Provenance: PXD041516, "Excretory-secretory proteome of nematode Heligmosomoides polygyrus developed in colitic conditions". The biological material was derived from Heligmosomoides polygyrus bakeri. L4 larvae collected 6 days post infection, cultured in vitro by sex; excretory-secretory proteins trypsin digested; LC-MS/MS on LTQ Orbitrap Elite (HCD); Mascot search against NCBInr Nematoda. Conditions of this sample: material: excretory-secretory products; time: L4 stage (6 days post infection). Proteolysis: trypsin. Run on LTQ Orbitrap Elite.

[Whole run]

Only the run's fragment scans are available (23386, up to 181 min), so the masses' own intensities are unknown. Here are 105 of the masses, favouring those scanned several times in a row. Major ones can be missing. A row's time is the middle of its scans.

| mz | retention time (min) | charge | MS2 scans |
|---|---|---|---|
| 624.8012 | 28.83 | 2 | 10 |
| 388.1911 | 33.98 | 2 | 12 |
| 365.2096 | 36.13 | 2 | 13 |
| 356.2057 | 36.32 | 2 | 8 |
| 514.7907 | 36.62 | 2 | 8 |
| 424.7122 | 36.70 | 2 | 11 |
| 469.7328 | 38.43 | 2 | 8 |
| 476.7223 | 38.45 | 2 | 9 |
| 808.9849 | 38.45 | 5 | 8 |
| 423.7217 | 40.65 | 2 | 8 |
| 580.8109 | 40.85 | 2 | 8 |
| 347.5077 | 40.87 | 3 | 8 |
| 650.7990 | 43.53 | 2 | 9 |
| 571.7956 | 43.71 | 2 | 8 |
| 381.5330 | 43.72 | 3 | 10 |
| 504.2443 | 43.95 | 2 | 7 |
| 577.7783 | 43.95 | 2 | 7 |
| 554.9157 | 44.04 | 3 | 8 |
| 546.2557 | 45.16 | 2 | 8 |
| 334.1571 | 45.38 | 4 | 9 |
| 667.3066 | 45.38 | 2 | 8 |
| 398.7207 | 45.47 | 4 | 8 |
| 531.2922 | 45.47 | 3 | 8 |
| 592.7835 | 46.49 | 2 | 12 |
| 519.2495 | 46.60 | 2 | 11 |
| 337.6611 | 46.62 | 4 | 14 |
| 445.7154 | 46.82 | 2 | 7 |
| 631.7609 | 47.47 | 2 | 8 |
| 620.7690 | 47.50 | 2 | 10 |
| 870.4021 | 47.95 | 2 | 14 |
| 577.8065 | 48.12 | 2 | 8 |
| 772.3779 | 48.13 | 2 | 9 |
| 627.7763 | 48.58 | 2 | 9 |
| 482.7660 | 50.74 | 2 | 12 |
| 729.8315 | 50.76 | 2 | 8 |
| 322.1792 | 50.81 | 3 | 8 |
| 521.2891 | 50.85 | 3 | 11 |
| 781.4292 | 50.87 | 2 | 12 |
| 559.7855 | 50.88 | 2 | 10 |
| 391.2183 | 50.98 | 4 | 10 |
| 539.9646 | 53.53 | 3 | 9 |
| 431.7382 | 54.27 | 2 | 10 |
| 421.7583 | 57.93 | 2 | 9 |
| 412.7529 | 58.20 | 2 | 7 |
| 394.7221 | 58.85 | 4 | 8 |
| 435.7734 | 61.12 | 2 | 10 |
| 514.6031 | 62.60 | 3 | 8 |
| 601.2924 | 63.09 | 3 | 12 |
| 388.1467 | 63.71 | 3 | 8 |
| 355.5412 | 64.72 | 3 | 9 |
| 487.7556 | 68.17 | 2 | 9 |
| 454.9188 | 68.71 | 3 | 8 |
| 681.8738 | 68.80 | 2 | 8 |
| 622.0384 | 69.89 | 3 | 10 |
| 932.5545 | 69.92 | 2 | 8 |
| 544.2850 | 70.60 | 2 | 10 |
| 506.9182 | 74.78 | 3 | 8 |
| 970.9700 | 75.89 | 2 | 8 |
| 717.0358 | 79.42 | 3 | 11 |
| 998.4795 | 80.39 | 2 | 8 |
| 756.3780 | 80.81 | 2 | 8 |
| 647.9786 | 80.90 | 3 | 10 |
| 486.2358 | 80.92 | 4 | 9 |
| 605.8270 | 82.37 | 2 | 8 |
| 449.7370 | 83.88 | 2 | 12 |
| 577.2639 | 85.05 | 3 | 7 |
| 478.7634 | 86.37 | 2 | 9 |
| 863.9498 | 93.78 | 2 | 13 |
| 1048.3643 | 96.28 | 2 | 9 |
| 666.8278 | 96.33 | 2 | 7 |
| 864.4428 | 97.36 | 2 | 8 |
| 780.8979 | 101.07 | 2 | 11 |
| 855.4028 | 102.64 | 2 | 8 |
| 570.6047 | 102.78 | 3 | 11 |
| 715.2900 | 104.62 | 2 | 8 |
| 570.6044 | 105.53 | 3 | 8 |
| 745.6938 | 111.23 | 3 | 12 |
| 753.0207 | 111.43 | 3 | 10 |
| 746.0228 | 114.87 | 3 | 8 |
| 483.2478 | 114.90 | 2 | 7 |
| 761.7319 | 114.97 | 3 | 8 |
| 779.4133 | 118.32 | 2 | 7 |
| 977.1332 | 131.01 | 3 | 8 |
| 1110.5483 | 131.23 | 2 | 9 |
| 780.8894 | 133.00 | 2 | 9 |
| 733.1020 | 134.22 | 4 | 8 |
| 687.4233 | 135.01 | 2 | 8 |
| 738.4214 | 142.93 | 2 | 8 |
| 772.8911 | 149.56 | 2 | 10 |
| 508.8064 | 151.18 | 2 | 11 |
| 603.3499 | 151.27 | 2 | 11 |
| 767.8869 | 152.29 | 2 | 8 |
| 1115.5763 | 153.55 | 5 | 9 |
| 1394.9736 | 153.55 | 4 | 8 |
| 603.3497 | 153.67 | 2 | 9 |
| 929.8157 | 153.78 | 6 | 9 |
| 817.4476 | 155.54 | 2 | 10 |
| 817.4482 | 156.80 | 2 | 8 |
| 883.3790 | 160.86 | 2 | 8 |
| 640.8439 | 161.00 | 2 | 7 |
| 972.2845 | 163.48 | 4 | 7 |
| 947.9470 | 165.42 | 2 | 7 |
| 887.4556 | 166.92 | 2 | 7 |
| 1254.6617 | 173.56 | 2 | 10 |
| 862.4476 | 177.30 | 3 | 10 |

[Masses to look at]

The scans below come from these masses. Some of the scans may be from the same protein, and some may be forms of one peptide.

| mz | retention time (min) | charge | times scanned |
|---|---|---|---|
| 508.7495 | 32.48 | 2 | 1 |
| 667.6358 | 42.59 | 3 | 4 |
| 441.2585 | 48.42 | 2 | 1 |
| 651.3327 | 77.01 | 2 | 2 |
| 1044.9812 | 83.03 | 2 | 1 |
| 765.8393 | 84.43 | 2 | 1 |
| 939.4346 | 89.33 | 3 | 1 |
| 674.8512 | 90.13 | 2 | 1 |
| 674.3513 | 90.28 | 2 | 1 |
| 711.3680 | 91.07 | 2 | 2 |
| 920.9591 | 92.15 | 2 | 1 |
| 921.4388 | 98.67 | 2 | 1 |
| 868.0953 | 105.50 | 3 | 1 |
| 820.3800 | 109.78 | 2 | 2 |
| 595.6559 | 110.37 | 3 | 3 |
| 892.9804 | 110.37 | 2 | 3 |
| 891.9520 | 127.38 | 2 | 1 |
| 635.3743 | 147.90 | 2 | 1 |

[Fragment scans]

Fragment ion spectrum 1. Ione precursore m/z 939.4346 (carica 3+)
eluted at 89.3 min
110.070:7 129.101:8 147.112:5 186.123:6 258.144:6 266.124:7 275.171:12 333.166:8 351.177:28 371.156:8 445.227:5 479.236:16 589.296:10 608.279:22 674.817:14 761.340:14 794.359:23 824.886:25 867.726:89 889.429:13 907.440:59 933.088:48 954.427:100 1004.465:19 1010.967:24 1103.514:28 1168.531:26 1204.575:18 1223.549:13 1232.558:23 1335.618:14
First choice: NVHQEWLPGSEAMMTVDKGDNAEQK selected as M+2
P(correct): 99%
Interpreted peaks: Imm-H at 110.070 | y1-H2O at 129.101 | y1 at 147.112 | a2 at 186.123 | y2-NH3 at 258.144 | internal HQ at 266.124 | y2 at 275.171 | b3-H2O at 333.166 | b3 at 351.177 | internal PGSE at 371.156 | y8++ at 445.227 | b4 at 479.236 | y5 at 589.296 | b5 at 608.279 | b12++ at 674.817 | y7 at 761.340 | b6 at 794.359 | y23+++ at 867.726 | y8 at 889.429 | b7 at 907.440 | p-NH3+++ at 933.088 | y18++ at 954.427 | y9 at 1004.465 | y19++ at 1010.967 | y21++ at 1168.531 | y11 at 1204.575 | y22-H2O++ at 1223.549 | y22++ at 1232.558 | y12 at 1335.618

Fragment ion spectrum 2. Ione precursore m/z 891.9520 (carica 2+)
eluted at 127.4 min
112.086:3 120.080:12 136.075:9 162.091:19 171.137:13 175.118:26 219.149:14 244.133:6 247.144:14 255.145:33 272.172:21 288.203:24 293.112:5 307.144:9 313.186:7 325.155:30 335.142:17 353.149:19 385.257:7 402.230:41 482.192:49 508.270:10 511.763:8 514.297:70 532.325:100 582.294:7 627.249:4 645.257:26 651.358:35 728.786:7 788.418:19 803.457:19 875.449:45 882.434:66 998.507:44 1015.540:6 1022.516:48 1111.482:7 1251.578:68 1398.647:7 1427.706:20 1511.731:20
First choice: VFSTFWPDRDFLPR
P(correct): 99%
Interpreted peaks: Imm-R-NH3 at 112.086 | Imm-F at 120.080 | y1 at 175.118 | a2 at 219.149 | b2 at 247.144 | y2-NH3 at 255.145 | y2 at 272.172 | y3 at 385.257 | y8++ at 508.270 | y4 at 532.325 | b5 at 582.294 | y6 at 803.457 | y8-NH3 at 998.507 | y8 at 1015.540 | b10 at 1251.578 | b11 at 1398.647 | b12 at 1511.731

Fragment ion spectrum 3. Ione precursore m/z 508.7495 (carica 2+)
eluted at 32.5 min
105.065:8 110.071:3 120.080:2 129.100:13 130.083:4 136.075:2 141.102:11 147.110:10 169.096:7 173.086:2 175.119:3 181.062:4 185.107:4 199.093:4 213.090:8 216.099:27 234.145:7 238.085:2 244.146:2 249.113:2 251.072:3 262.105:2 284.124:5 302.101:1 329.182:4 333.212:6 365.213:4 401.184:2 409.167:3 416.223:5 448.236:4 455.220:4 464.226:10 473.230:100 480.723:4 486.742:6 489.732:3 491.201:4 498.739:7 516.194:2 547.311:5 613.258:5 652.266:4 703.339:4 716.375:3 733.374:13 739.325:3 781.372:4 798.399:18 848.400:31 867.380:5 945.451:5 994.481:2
First choice: APDGEVDVSK
P(correct): 99%
Interpreted peaks: a2 at 141.102 | y1 at 147.110 | b2 at 169.096 | y2 at 234.145 | b3 at 284.124 | internal DGE at 302.101 | y3 at 333.212 | y4 at 448.236 | y9-H2O++ at 464.226 | y9++ at 473.230 | y5 at 547.311 | y7 at 733.374 | y8 at 848.400 | y9 at 945.451

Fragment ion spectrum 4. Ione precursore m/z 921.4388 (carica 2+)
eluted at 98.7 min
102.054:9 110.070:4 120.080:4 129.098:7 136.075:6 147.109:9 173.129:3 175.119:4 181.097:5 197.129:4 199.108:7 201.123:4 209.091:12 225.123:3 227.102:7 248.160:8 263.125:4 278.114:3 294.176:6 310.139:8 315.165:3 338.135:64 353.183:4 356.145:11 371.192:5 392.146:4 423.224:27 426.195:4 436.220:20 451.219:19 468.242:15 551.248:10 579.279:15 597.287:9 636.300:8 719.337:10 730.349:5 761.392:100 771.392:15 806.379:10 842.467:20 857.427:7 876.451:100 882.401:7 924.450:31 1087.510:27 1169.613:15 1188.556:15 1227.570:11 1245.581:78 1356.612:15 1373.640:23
First choice: EPELQGTYYPLDGMTK
P(correct): 99%
Interpreted peaks: a1 at 102.054 | Imm-Y at 136.075 | a2 at 199.108 | b2-H2O at 209.091 | b2 at 227.102 | y2 at 248.160 | b3-H2O at 338.135 | internal ELQ-H2O at 353.183 | b3 at 356.145 | internal ELQ at 371.192 | y4 at 436.220 | b4-H2O at 451.219 | internal PELQ at 468.242 | y5 at 551.248 | b5-H2O at 579.279 | b5 at 597.287 | b6-H2O at 636.300 | y7 at 761.392 | y8 at 924.450 | y9 at 1087.510 | y10 at 1188.556 | y11-H2O at 1227.570 | y11 at 1245.581 | y12-NH3 at 1356.612 | y12 at 1373.640

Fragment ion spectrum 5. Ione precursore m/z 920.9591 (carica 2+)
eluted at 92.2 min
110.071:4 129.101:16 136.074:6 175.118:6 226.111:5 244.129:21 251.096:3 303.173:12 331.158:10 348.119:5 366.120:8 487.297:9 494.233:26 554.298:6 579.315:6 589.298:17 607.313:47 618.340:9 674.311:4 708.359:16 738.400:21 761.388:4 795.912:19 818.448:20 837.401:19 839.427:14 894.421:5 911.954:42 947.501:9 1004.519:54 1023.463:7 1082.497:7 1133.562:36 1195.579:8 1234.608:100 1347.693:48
First choice: YSDKLTEGESLMALGAR
P(correct): 99%
Interpreted peaks: Imm-Y at 136.074 | y1 at 175.118 | internal DK at 244.129 | y3 at 303.173 | b3-H2O at 348.119 | y5 at 487.297 | b4 at 494.233 | a5 at 579.315 | b5-H2O at 589.298 | b5 at 607.313 | y6 at 618.340 | b6 at 708.359 | y14++ at 738.400 | y15++ at 795.912 | y8 at 818.448 | b7 at 837.401 | y16++ at 839.427 | b8 at 894.421 | p-H2O++ at 911.954 | y9 at 947.501 | y10 at 1004.519 | b9 at 1023.463 | y11 at 1133.562 | y12 at 1234.608 | y13 at 1347.693

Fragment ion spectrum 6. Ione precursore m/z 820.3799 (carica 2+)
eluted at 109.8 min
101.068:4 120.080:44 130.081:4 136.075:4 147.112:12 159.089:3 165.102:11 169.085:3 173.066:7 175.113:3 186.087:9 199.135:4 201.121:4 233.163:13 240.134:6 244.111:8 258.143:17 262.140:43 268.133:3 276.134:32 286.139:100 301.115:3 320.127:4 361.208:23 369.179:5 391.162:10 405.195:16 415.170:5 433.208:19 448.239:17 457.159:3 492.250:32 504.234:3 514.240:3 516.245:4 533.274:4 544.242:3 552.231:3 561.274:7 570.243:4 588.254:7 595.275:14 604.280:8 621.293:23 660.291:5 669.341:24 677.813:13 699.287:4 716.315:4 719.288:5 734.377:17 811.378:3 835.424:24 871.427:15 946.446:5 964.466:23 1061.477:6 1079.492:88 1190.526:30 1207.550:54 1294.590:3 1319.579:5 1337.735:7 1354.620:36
First choice: GDIFQDETLEMVDK
P(correct): 99%
Interpreted peaks: Imm-F at 120.080 | y1 at 147.112 | a3 at 258.143 | y2 at 262.140 | b3-H2O at 268.133 | internal FQ at 276.134 | b3 at 286.139 | y3 at 361.208 | internal FQD at 391.162 | b4 at 433.208 | y4 at 492.250 | b5-NH3 at 544.242 | y10-H2O++ at 595.275 | y10++ at 604.280 | y5 at 621.293 | y11++ at 677.813 | y6 at 734.377 | p-H2O++ at 811.378 | y7 at 835.424 | y8-H2O at 946.446 | y8 at 964.466 | y9-H2O at 1061.477 | y9 at 1079.492 | y10-NH3 at 1190.526 | y10 at 1207.550 | y11 at 1354.620

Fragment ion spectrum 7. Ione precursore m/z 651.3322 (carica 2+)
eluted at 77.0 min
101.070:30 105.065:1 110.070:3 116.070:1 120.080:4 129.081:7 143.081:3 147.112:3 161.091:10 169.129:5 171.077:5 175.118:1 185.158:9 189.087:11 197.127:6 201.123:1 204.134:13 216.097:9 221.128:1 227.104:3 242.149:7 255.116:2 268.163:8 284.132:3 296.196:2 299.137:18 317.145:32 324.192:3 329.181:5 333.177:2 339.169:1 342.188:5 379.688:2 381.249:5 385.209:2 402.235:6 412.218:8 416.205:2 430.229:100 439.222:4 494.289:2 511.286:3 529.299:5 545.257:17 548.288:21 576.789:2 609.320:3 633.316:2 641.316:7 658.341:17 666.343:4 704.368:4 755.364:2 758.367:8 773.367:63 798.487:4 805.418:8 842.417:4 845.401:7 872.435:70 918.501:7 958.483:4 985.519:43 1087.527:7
First choice: TSQLVDLDPEGK
P(correct): 99%
Interpreted peaks: Imm-Q at 101.070 | y1 at 147.112 | a2 at 161.091 | b2-H2O at 171.077 | b2 at 189.087 | y2 at 204.134 | internal SQ at 216.097 | internal PE at 227.104 | internal QL at 242.149 | b3-H2O at 299.137 | b3 at 317.145 | internal SQL at 329.181 | y3 at 333.177 | a4 at 402.235 | b4-H2O at 412.218 | b4 at 430.229 | b5-H2O at 511.286 | b5 at 529.299 | y5 at 545.257 | y10-H2O++ at 548.288 | y6-NH3 at 641.316 | y6 at 658.341 | y7-H2O at 755.364 | y7 at 773.367 | b8 at 872.435 | y9 at 985.519

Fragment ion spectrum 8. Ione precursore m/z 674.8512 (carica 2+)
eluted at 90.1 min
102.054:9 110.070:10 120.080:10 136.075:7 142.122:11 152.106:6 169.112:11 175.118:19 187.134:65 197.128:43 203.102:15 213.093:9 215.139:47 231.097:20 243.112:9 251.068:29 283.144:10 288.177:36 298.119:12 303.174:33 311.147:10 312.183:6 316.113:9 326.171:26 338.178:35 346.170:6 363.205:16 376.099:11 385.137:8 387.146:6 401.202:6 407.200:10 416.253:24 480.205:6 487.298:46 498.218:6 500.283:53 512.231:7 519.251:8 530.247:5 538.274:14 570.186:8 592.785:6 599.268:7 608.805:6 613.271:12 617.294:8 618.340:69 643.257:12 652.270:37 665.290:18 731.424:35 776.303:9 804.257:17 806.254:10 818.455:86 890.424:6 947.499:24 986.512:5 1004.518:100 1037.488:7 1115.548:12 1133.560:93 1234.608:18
First choice: LTEGESLMALGAR selected as M+1
P(correct): 99%
Interpreted peaks: Imm-E at 102.054 | y1 at 175.118 | b2-H2O at 197.128 | internal TE-CO at 203.102 | b2 at 215.139 | internal TE at 231.097 | y3 at 303.174 | internal EGE at 316.113 | b3-H2O at 326.171 | b4 at 401.202 | y5 at 487.298 | b5-H2O at 512.231 | b5 at 530.247 | b6-H2O at 599.268 | y12-H2O++ at 608.805 | y6 at 618.340 | y7 at 731.424 | y8 at 818.455 | y9 at 947.499 | y10-H2O at 986.512 | y10 at 1004.518 | y11-H2O at 1115.548 | y11 at 1133.560 | y12 at 1234.608

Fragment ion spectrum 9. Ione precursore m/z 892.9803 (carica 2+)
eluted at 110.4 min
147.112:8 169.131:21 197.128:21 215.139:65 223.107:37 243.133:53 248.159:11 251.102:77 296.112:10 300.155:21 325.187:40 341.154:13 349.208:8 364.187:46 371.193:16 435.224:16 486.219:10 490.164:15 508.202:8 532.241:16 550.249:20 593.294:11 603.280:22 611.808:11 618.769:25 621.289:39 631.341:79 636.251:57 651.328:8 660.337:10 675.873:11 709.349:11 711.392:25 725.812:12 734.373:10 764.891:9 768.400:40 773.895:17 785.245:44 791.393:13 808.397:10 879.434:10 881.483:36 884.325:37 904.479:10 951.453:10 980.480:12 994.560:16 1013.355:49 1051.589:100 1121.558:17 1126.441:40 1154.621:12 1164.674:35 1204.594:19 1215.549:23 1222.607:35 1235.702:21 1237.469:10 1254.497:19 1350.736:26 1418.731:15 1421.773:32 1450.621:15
First choice: SYIADAIGILHPNATTK
P(correct): 99%
Interpreted peaks: y1 at 147.112 | a2 at 223.107 | y2 at 248.159 | b2 at 251.102 | internal IAD at 300.155 | y3 at 349.208 | b3 at 364.187 | internal IADA at 371.193 | b4 at 435.224 | b5-H2O at 532.241 | b5 at 550.249 | a6 at 593.294 | b6-H2O at 603.280 | b6 at 621.289 | y6 at 631.341 | y13++ at 675.873 | y14++ at 711.392 | b7 at 734.373 | y7 at 768.400 | b8 at 791.393 | y8 at 881.483 | b9 at 904.479 | y9 at 994.560 | y10 at 1051.589 | b11 at 1154.621 | y11 at 1164.674 | y12 at 1235.702 | y13 at 1350.736 | b14-H2O at 1418.731 | y14 at 1421.773

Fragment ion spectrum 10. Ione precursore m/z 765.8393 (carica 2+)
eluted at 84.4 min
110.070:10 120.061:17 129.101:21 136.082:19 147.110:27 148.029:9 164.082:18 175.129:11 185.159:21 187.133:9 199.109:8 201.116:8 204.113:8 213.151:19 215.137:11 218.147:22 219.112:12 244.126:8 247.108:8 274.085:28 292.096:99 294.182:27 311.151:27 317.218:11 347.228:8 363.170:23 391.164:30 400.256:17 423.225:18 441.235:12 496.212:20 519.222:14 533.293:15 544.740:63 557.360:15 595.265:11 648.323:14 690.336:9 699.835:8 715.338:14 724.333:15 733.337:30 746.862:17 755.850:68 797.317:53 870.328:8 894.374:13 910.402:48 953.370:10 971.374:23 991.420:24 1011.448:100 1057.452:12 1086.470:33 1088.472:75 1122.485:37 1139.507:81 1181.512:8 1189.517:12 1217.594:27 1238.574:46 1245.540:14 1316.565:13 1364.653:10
First choice: GSM(+15.99)VQTLC(+45.99)DSEVAK selected as M+1
P(correct): 99%
Interpreted peaks: y1-H2O at 129.101 | internal TL at 215.137 | y2 at 218.147 | b3-H2O at 274.085 | b3 at 292.096 | y3 at 317.218 | a4 at 363.170 | b4 at 391.164 | b5 at 519.222 | y5 at 533.293 | y6 at 648.323 | b7-H2O at 715.338 | p-CH4SO++ at 733.337 | y7 at 797.317 | y8 at 910.402 | y9 at 1011.448 | y10-NH3 at 1122.485 | y10 at 1139.507 | y11 at 1238.574

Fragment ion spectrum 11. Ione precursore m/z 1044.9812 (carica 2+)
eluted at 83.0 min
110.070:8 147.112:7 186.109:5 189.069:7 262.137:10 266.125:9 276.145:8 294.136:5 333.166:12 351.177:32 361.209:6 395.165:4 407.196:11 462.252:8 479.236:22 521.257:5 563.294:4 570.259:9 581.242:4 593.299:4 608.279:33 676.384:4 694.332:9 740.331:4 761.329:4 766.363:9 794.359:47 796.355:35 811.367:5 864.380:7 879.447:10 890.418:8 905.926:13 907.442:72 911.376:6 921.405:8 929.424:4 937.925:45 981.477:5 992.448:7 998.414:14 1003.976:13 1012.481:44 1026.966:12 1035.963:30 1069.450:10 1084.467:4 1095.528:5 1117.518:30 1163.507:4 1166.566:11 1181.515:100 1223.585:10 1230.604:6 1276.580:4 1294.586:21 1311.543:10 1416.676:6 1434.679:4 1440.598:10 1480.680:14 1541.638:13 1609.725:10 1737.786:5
First choice: NVHQEWLPGSEAM(+15.99)MTVDK selected as M+1
P(correct): 90%
Could also be: NVHQEWLPGSEAMM(+15.99)TVDK selected as M+1 (prob. 5%)
The fragments leave the site open.
Interpreted peaks, assuming the first: Imm-H at 110.070 | y1 at 147.112 | y2 at 262.137 | internal HQ at 266.125 | b3-H2O at 333.166 | b3 at 351.177 | y3 at 361.209 | internal HQE at 395.165 | y4 at 462.252 | b4 at 479.236 | y5 at 593.299 | b5 at 608.279 | y6 at 740.331 | a6 at 766.363 | b6 at 794.359 | y14-H2O++ at 796.355 | y7 at 811.367 | b15++ at 864.380 | a7 at 879.447 | b7-NH3 at 890.418 | y16-CH4SO++ at 905.926 | b7 at 907.442 | y16++ at 937.925 | p-CH4SO++ at 1012.481 | p-NH3++ at 1035.963 | y10 at 1084.467 | y11-CH4SO at 1117.518 | y11-H2O at 1163.507 | y11 at 1181.515 | y12-CH4SO at 1230.604 | y12-H2O at 1276.580 | y13-CH4SO at 1416.676 | y13 at 1480.680 | y14 at 1609.725 | y15 at 1737.786

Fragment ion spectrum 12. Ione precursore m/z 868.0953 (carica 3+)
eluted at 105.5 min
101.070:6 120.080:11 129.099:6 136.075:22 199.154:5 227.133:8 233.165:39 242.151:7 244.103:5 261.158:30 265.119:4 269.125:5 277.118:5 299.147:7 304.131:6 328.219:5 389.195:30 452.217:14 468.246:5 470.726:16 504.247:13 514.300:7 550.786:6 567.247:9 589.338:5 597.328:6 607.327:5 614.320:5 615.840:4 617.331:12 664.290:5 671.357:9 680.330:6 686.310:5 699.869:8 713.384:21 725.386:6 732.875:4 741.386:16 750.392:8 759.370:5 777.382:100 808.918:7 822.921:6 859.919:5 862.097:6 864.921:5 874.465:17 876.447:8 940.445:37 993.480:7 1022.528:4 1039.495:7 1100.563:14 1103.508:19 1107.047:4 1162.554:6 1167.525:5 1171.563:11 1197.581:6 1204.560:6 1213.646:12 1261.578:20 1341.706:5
First choice: IFENIKEPELQGTYYPLDGM(+15.99)TK
P(correct): 99%
Interpreted peaks: Imm-Q at 101.070 | Imm-F at 120.080 | Imm-Y at 136.075 | a2 at 233.165 | internal LQ at 242.151 | b2 at 261.158 | internal TY at 265.119 | internal FE at 277.118 | y7++ at 389.195 | y4 at 452.217 | internal PELQ at 468.246 | y8++ at 470.726 | b4 at 504.247 | b9++ at 550.786 | y5 at 567.247 | a5 at 589.338 | b10++ at 607.327 | b5 at 617.331 | b11++ at 671.357 | y6 at 680.330 | y12-H2O++ at 686.310 | b12++ at 699.869 | y7-CH4SO at 713.384 | b13-H2O++ at 741.386 | b13++ at 750.392 | y7-H2O at 759.370 | y7 at 777.382 | b14-H2O++ at 822.921 | p-H2O+++ at 862.097 | b7 at 874.465 | y8-CH4SO at 876.447 | y8 at 940.445 | y17++ at 993.480 | b9 at 1100.563 | y9 at 1103.508 | y19++ at 1107.047 | y20-H2O++ at 1162.554 | y20++ at 1171.563 | y11-CH4SO at 1197.581 | y10 at 1204.560 | b10 at 1213.646 | y11 at 1261.578 | b11 at 1341.706

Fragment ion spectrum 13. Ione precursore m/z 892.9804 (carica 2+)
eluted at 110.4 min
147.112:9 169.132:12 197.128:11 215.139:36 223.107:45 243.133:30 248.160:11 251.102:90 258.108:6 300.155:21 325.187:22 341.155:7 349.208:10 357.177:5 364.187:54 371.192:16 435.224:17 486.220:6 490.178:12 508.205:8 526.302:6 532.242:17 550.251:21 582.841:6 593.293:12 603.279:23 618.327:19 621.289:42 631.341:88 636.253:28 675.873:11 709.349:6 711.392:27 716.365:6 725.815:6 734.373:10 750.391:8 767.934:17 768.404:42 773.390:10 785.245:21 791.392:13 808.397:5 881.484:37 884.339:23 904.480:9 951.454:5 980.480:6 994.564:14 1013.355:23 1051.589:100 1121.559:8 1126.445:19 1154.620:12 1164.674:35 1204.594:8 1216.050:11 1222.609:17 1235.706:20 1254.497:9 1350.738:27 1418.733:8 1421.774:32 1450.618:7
The same precursor as scan 9 and at about the same time. Recurring here: scan 9's y9, y10, y11, y12, y13, y13++, y14 and y14++.
First choice: SYIADAIGILHPNATTK
P(correct): 99%
Interpreted peaks: y1 at 147.112 | a2 at 223.107 | y2 at 248.160 | b2 at 251.102 | internal ADA at 258.108 | internal IAD at 300.155 | y3 at 349.208 | internal DAIG at 357.177 | b3 at 364.187 | internal IADA at 371.192 | b4 at 435.224 | y10++ at 526.302 | b5-H2O at 532.242 | b5 at 550.251 | y11++ at 582.841 | a6 at 593.293 | b6-H2O at 603.279 | b6 at 621.289 | y6 at 631.341 | y13++ at 675.873 | y14++ at 711.392 | b7-H2O at 716.365 | b7 at 734.373 | y7-H2O at 750.391 | y15++ at 767.934 | y7 at 768.404 | b8-H2O at 773.390 | b8 at 791.392 | y8 at 881.484 | b9 at 904.480 | y9 at 994.564 | y10 at 1051.589 | b11 at 1154.620 | y11 at 1164.674 | y12 at 1235.706 | y13 at 1350.738 | b14-H2O at 1418.733 | y14 at 1421.774

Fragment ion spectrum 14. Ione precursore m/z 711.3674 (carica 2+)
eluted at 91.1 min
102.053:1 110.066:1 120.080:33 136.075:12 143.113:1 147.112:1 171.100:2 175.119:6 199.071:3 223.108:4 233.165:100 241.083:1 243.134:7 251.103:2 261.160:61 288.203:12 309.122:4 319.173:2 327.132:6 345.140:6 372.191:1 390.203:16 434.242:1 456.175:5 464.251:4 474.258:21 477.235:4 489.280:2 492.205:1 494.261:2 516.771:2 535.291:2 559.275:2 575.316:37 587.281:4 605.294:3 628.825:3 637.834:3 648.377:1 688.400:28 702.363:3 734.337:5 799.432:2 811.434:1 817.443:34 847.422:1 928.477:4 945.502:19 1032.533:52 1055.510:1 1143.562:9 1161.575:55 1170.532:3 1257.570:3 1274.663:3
First choice: FLESQEITGELR
P(correct): 99%
Interpreted peaks: Imm-F at 120.080 | y1 at 175.119 | a2 at 233.165 | internal LE at 243.134 | b2 at 261.160 | y2 at 288.203 | internal ESQ-H2O at 327.132 | internal ESQ at 345.140 | b3-H2O at 372.191 | b3 at 390.203 | y8-H2O++ at 464.251 | b4 at 477.235 | y9++ at 516.771 | y5 at 575.316 | b5-H2O at 587.281 | b5 at 605.294 | y11-H2O++ at 628.825 | y11++ at 637.834 | y6 at 688.400 | p-H2O++ at 702.363 | b6 at 734.337 | y7-H2O at 799.432 | y7 at 817.443 | b7 at 847.422 | y8-NH3 at 928.477 | y8 at 945.502 | y9 at 1032.533 | y10-H2O at 1143.562 | y10 at 1161.575 | y11 at 1274.663

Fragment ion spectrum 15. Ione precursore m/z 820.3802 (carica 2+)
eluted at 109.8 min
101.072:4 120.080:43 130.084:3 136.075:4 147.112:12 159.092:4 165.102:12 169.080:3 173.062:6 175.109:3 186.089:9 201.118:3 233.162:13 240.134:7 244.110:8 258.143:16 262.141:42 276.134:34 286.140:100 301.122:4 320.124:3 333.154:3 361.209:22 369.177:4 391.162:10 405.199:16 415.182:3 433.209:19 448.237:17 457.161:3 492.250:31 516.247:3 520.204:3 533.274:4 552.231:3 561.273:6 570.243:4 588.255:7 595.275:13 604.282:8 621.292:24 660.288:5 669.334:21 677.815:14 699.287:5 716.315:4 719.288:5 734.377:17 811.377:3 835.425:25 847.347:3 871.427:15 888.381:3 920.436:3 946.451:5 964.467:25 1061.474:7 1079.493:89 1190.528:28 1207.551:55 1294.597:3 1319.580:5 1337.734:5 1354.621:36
The same precursor as scan 6 and at about the same time. The peaks in common include that scan's y6, y7, y8, y9, y10, y10++, y11 and y11++.
First choice: GDIFQDETLEMVDK
P(correct): 99%
Interpreted peaks: Imm-Q at 101.072 | Imm-F at 120.080 | y1-NH3 at 130.084 | y1 at 147.112 | a3 at 258.143 | y2 at 262.141 | internal FQ at 276.134 | b3 at 286.140 | y3 at 361.209 | internal FQD at 391.162 | b4 at 433.209 | y4 at 492.250 | internal FQDE at 520.204 | a5 at 533.274 | b5 at 561.273 | y10-H2O++ at 595.275 | y10++ at 604.282 | y5 at 621.292 | y11++ at 677.815 | y6 at 734.377 | p-H2O++ at 811.377 | y7 at 835.425 | b8-H2O at 888.381 | y8-H2O at 946.451 | y8 at 964.467 | y9-H2O at 1061.474 | y9 at 1079.493 | y10-NH3 at 1190.528 | y10 at 1207.551 | y11 at 1354.621

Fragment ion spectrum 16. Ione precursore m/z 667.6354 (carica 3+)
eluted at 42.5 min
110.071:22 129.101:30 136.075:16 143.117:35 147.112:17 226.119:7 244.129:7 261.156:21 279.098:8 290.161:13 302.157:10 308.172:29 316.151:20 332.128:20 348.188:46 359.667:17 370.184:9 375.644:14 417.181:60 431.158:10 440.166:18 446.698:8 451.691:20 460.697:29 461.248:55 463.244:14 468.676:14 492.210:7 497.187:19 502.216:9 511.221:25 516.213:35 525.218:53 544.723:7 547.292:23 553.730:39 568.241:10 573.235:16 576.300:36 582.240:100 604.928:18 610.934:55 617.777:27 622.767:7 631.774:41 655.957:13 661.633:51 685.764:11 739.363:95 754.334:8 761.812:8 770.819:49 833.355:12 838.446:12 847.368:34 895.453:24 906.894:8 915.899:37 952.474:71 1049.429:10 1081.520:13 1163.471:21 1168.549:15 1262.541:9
First choice: GIHGEHSDSEGGVYDISNK
P(correct): 99%
Interpreted peaks: Imm-H at 110.071 | y1-H2O at 129.101 | Imm-Y at 136.075 | a2 at 143.117 | y1 at 147.112 | y2-NH3 at 244.129 | y2 at 261.156 | internal YD at 279.098 | b3-H2O at 290.161 | b3 at 308.172 | b6++ at 316.151 | y3 at 348.188 | b7++ at 359.667 | y6++ at 370.184 | b8++ at 417.181 | b9-H2O++ at 451.691 | b9++ at 460.697 | b10-H2O++ at 516.213 | b10++ at 525.218 | b11-H2O++ at 544.723 | b11++ at 553.730 | b12-H2O++ at 573.235 | y5 at 576.300 | b12++ at 582.240 | y17+++ at 610.934 | b13-H2O++ at 622.767 | b13++ at 631.774 | p-H2O+++ at 661.633 | y6 at 739.363 | y14++ at 754.334 | b15-H2O++ at 761.812 | b15++ at 770.819 | b8 at 833.355 | y16++ at 847.368 | y8 at 895.453 | y17-H2O++ at 906.894 | y17++ at 915.899 | y9 at 952.474 | b10 at 1049.429 | y10 at 1081.520 | b12 at 1163.471 | y11 at 1168.549 | b13 at 1262.541

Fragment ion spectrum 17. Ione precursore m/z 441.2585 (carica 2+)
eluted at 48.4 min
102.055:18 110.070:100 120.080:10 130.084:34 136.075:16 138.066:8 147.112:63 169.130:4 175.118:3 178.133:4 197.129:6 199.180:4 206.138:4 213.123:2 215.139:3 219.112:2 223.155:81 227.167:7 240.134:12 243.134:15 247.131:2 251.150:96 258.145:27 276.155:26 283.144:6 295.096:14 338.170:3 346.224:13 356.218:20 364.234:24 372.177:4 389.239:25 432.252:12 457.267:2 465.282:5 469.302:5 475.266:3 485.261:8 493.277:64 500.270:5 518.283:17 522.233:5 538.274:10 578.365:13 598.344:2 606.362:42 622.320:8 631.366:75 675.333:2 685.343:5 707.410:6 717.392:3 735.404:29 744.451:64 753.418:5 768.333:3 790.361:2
First choice: HLIELEK
P(correct): 98%
Interpreted peaks: Imm-E at 102.055 | Imm-H at 110.070 | y1 at 147.112 | internal IE-CO at 215.139 | a2 at 223.155 | internal IE at 243.134 | b2 at 251.150 | y2-H2O at 258.145 | y2 at 276.155 | b3-H2O at 346.224 | internal LIE at 356.218 | b3 at 364.234 | internal ELE at 372.177 | y3 at 389.239 | p-H2O++ at 432.252 | a4 at 465.282 | internal LIEL at 469.302 | b4-H2O at 475.266 | internal IELE at 485.261 | b4 at 493.277 | y4-H2O at 500.270 | y4 at 518.283 | a5 at 578.365 | b5 at 606.362 | y5 at 631.366 | a6 at 707.410 | b6-H2O at 717.392 | b6 at 735.404 | y6 at 744.451

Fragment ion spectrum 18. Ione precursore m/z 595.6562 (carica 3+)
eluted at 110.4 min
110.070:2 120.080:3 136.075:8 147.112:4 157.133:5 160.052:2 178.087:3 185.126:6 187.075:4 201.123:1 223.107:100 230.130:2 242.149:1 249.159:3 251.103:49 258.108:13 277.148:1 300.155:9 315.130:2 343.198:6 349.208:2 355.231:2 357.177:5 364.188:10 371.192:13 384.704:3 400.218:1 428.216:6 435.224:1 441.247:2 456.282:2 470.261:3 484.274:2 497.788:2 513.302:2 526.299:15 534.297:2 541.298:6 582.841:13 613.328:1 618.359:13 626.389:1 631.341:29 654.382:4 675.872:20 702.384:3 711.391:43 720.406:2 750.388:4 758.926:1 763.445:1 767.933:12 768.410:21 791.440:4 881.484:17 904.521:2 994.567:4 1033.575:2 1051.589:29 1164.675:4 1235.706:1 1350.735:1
The same neutral mass as scan 13, at another charge and at about the same time. Shared peaks include scan 13's y10++, y11, y11++, y12, y13, y13++, y14++ and y15++.
First choice: SYIADAIGILHPNATTK
P(correct): 99%
Interpreted peaks: Imm-H at 110.070 | Imm-Y at 136.075 | y1 at 147.112 | a2 at 223.107 | internal AIG at 242.149 | b2 at 251.103 | internal ADA at 258.108 | internal IAD at 300.155 | y3 at 349.208 | internal DAIG at 357.177 | b3 at 364.188 | internal IADA at 371.192 | y7++ at 384.704 | b4 at 435.224 | y8++ at 441.247 | y9++ at 497.788 | y10++ at 526.299 | y11++ at 582.841 | y6-H2O at 613.328 | y12++ at 618.359 | y6 at 631.341 | y13++ at 675.872 | y14-H2O++ at 702.384 | y14++ at 711.391 | y7-H2O at 750.388 | y15-H2O++ at 758.926 | y15++ at 767.933 | y8 at 881.484 | y9 at 994.567 | y10-H2O at 1033.575 | y10 at 1051.589 | y11 at 1164.675 | y12 at 1235.706 | y13 at 1350.735

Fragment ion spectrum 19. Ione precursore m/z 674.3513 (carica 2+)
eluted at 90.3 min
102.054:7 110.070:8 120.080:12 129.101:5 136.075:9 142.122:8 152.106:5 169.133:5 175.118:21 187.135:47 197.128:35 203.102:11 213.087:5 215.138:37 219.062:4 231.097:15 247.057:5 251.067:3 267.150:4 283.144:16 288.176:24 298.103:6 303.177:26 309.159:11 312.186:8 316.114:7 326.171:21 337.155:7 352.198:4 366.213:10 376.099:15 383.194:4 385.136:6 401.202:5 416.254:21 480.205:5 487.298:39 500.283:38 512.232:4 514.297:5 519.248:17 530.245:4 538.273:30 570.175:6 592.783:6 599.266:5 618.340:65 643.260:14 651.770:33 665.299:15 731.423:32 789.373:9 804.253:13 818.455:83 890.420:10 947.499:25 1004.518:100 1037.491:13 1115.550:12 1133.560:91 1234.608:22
Against scan 5, this peptide measures about 493.22 Da lighter. The peaks in common include that scan's y3, y5, y6, y8, y9, y10, y11 and y12. Shifted by that mass: scan 5's b6 to 215.138 (b2 here), b8 to 401.202 (b4 here), b9 to 530.245 (b5 here).
First choice: LTEGESLMALGAR
P(correct): 99%
Interpreted peaks: Imm-E at 102.054 | y1 at 175.118 | b2-H2O at 197.128 | internal TE-CO at 203.102 | internal TE-H2O at 213.087 | b2 at 215.138 | internal TE at 231.097 | internal EGE-H2O at 298.103 | y3 at 303.177 | internal EGE at 316.114 | b3-H2O at 326.171 | y7++ at 366.213 | b4-H2O at 383.194 | b4 at 401.202 | y5 at 487.298 | b5-H2O at 512.232 | b5 at 530.245 | b6-H2O at 599.266 | y6 at 618.340 | y7 at 731.423 | y8 at 818.455 | y9 at 947.499 | y10 at 1004.518 | y11-H2O at 1115.550 | y11 at 1133.560 | y12 at 1234.608

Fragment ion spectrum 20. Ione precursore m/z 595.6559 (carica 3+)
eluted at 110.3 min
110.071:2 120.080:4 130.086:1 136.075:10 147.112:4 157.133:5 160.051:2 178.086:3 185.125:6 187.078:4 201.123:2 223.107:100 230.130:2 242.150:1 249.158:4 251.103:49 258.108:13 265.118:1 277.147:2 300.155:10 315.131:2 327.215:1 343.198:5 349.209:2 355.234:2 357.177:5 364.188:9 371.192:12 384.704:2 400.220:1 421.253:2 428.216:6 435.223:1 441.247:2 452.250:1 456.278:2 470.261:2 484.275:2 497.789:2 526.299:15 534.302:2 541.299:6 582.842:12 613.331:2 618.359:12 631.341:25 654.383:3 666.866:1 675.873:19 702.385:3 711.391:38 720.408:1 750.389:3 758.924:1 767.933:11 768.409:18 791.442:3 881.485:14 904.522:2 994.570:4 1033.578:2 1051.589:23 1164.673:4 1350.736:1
Same neutral mass as scan 9, at another charge and at about the same time. Shared peaks include that scan's y6, y8, y9, y10, y11, y13, y13++ and y14++.
First choice: SYIADAIGILHPNATTK
P(correct): 99%
Interpreted peaks: Imm-H at 110.071 | y1-NH3 at 130.086 | Imm-Y at 136.075 | y1 at 147.112 | a2 at 223.107 | internal AIG at 242.150 | b2 at 251.103 | internal ADA at 258.108 | internal IAD at 300.155 | y3 at 349.209 | internal AIGI at 355.234 | internal DAIG at 357.177 | b3 at 364.188 | internal IADA at 371.192 | y7++ at 384.704 | internal GILH at 421.253 | b4 at 435.223 | y8++ at 441.247 | y9++ at 497.789 | y10++ at 526.299 | y11++ at 582.842 | y6-H2O at 613.331 | y12++ at 618.359 | y6 at 631.341 | y13-H2O++ at 666.866 | y13++ at 675.873 | y14-H2O++ at 702.385 | y14++ at 711.391 | y7-H2O at 750.389 | y15-H2O++ at 758.924 | y15++ at 767.933 | y8 at 881.485 | y9 at 994.570 | y10-H2O at 1033.578 | y10 at 1051.589 | y11 at 1164.673 | y13 at 1350.736

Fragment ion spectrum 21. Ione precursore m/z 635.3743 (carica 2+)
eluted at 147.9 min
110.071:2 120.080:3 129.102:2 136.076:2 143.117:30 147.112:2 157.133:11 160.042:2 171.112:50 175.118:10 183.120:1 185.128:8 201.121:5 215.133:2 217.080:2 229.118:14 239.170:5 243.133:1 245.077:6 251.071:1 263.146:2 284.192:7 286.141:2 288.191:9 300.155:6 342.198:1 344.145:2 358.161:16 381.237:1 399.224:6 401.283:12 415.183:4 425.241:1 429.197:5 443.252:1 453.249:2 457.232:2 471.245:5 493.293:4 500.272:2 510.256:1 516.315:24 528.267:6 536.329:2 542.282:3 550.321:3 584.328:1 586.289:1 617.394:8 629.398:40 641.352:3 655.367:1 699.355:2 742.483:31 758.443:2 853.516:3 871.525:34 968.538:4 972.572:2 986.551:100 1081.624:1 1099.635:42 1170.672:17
First choice: VAIDELLDIIR
P(correct): 99%
Interpreted peaks: a2 at 143.117 | internal AI-CO at 157.133 | b2 at 171.112 | y1 at 175.118 | internal AI at 185.128 | internal DE-CO at 217.080 | internal ID at 229.118 | internal EL at 243.133 | internal DE at 245.077 | internal AID at 300.155 | internal IDE at 358.161 | b4 at 399.224 | y3 at 401.283 | internal AIDE at 429.197 | internal IDEL at 471.245 | a5 at 500.272 | b5-H2O at 510.256 | y4 at 516.315 | b5 at 528.267 | y9++ at 550.321 | y5 at 629.398 | b6 at 641.352 | y6 at 742.483 | y7-H2O at 853.516 | y7 at 871.525 | y8-H2O at 968.538 | y8 at 986.551 | y9-H2O at 1081.624 | y9 at 1099.635 | y10 at 1170.672

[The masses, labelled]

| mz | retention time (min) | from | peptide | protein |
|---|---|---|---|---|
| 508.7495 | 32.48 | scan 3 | APDGEVDVSK | Rab proteins geranylgeranyltransferase component A (A0A3P7XTD1) |
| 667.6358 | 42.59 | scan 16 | GIHGEHSDSEGGVYDISNK | arginine kinase (A0A183GCV2) |
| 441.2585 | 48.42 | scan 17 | HLIELEK | arginine kinase (A0A183GCV2) |
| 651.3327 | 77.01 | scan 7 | TSQLVDLDPEGK | arginine kinase (A0A183GCV2) |
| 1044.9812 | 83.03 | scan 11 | NVHQEWLPGSEAM(+15.99)MTVDK selected as M+1 (site uncertain) | Rab proteins geranylgeranyltransferase component A (A0A3P7XTD1) |
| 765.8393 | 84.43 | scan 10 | GSM(+15.99)VQTLC(+45.99)DSEVAK selected as M+1 | Rab proteins geranylgeranyltransferase component A (A0A3P7XTD1) |
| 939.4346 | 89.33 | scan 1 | NVHQEWLPGSEAMMTVDKGDNAEQK selected as M+2 | Rab proteins geranylgeranyltransferase component A (A0A3P7XTD1) |
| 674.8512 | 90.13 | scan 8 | LTEGESLMALGAR selected as M+1 | Rab proteins geranylgeranyltransferase component A (A0A3P7XTD1) |
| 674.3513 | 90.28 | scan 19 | LTEGESLMALGAR | Rab proteins geranylgeranyltransferase component A (A0A3P7XTD1) |
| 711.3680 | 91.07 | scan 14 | FLESQEITGELR | Rab proteins geranylgeranyltransferase component A (A0A3P7XTD1) |
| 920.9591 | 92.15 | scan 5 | YSDKLTEGESLMALGAR | Rab proteins geranylgeranyltransferase component A (A0A3P7XTD1) |
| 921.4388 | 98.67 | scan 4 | EPELQGTYYPLDGMTK | arginine kinase (A0A183GCV2) |
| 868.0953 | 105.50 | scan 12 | IFENIKEPELQGTYYPLDGM(+15.99)TK | arginine kinase (A0A183GCV2) |
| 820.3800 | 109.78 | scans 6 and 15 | GDIFQDETLEMVDK | Rab proteins geranylgeranyltransferase component A (A0A3P7XTD1) |
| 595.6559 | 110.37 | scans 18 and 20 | SYIADAIGILHPNATTK | Rab proteins geranylgeranyltransferase component A (A0A3P7XTD1) |
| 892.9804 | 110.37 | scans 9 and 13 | SYIADAIGILHPNATTK | Rab proteins geranylgeranyltransferase component A (A0A3P7XTD1) |
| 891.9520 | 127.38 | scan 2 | VFSTFWPDRDFLPR | Rab proteins geranylgeranyltransferase component A (A0A3P7XTD1) |
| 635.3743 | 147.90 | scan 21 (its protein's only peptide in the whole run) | VAIDELLDIIR | Endoplasmic reticulum oxidoreductin-1 (A0A3P8DKB0) (rests on one peptide) |

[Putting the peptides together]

- Scans 1, 2, 3, 5, 6, 8, 9, 10, 11, 13, 14, 15, 18, 19 and 20: 10 peptides of Rab proteins geranylgeranyltransferase component A (HPBE_LOCUS4509, A0A3P7XTD1). These scans cover residues 65-91, 96-120, 146-159, 190-203, 237-265 and 416-429 of its 451 residues.
- Scans 4, 7, 12, 16 and 17: 5 peptides of arginine kinase (HPBE_LOCUS20030, A0A183GCV2). These scans cover residues 138-149, 186-207, 342-360 and 380-386 of its 388 residues.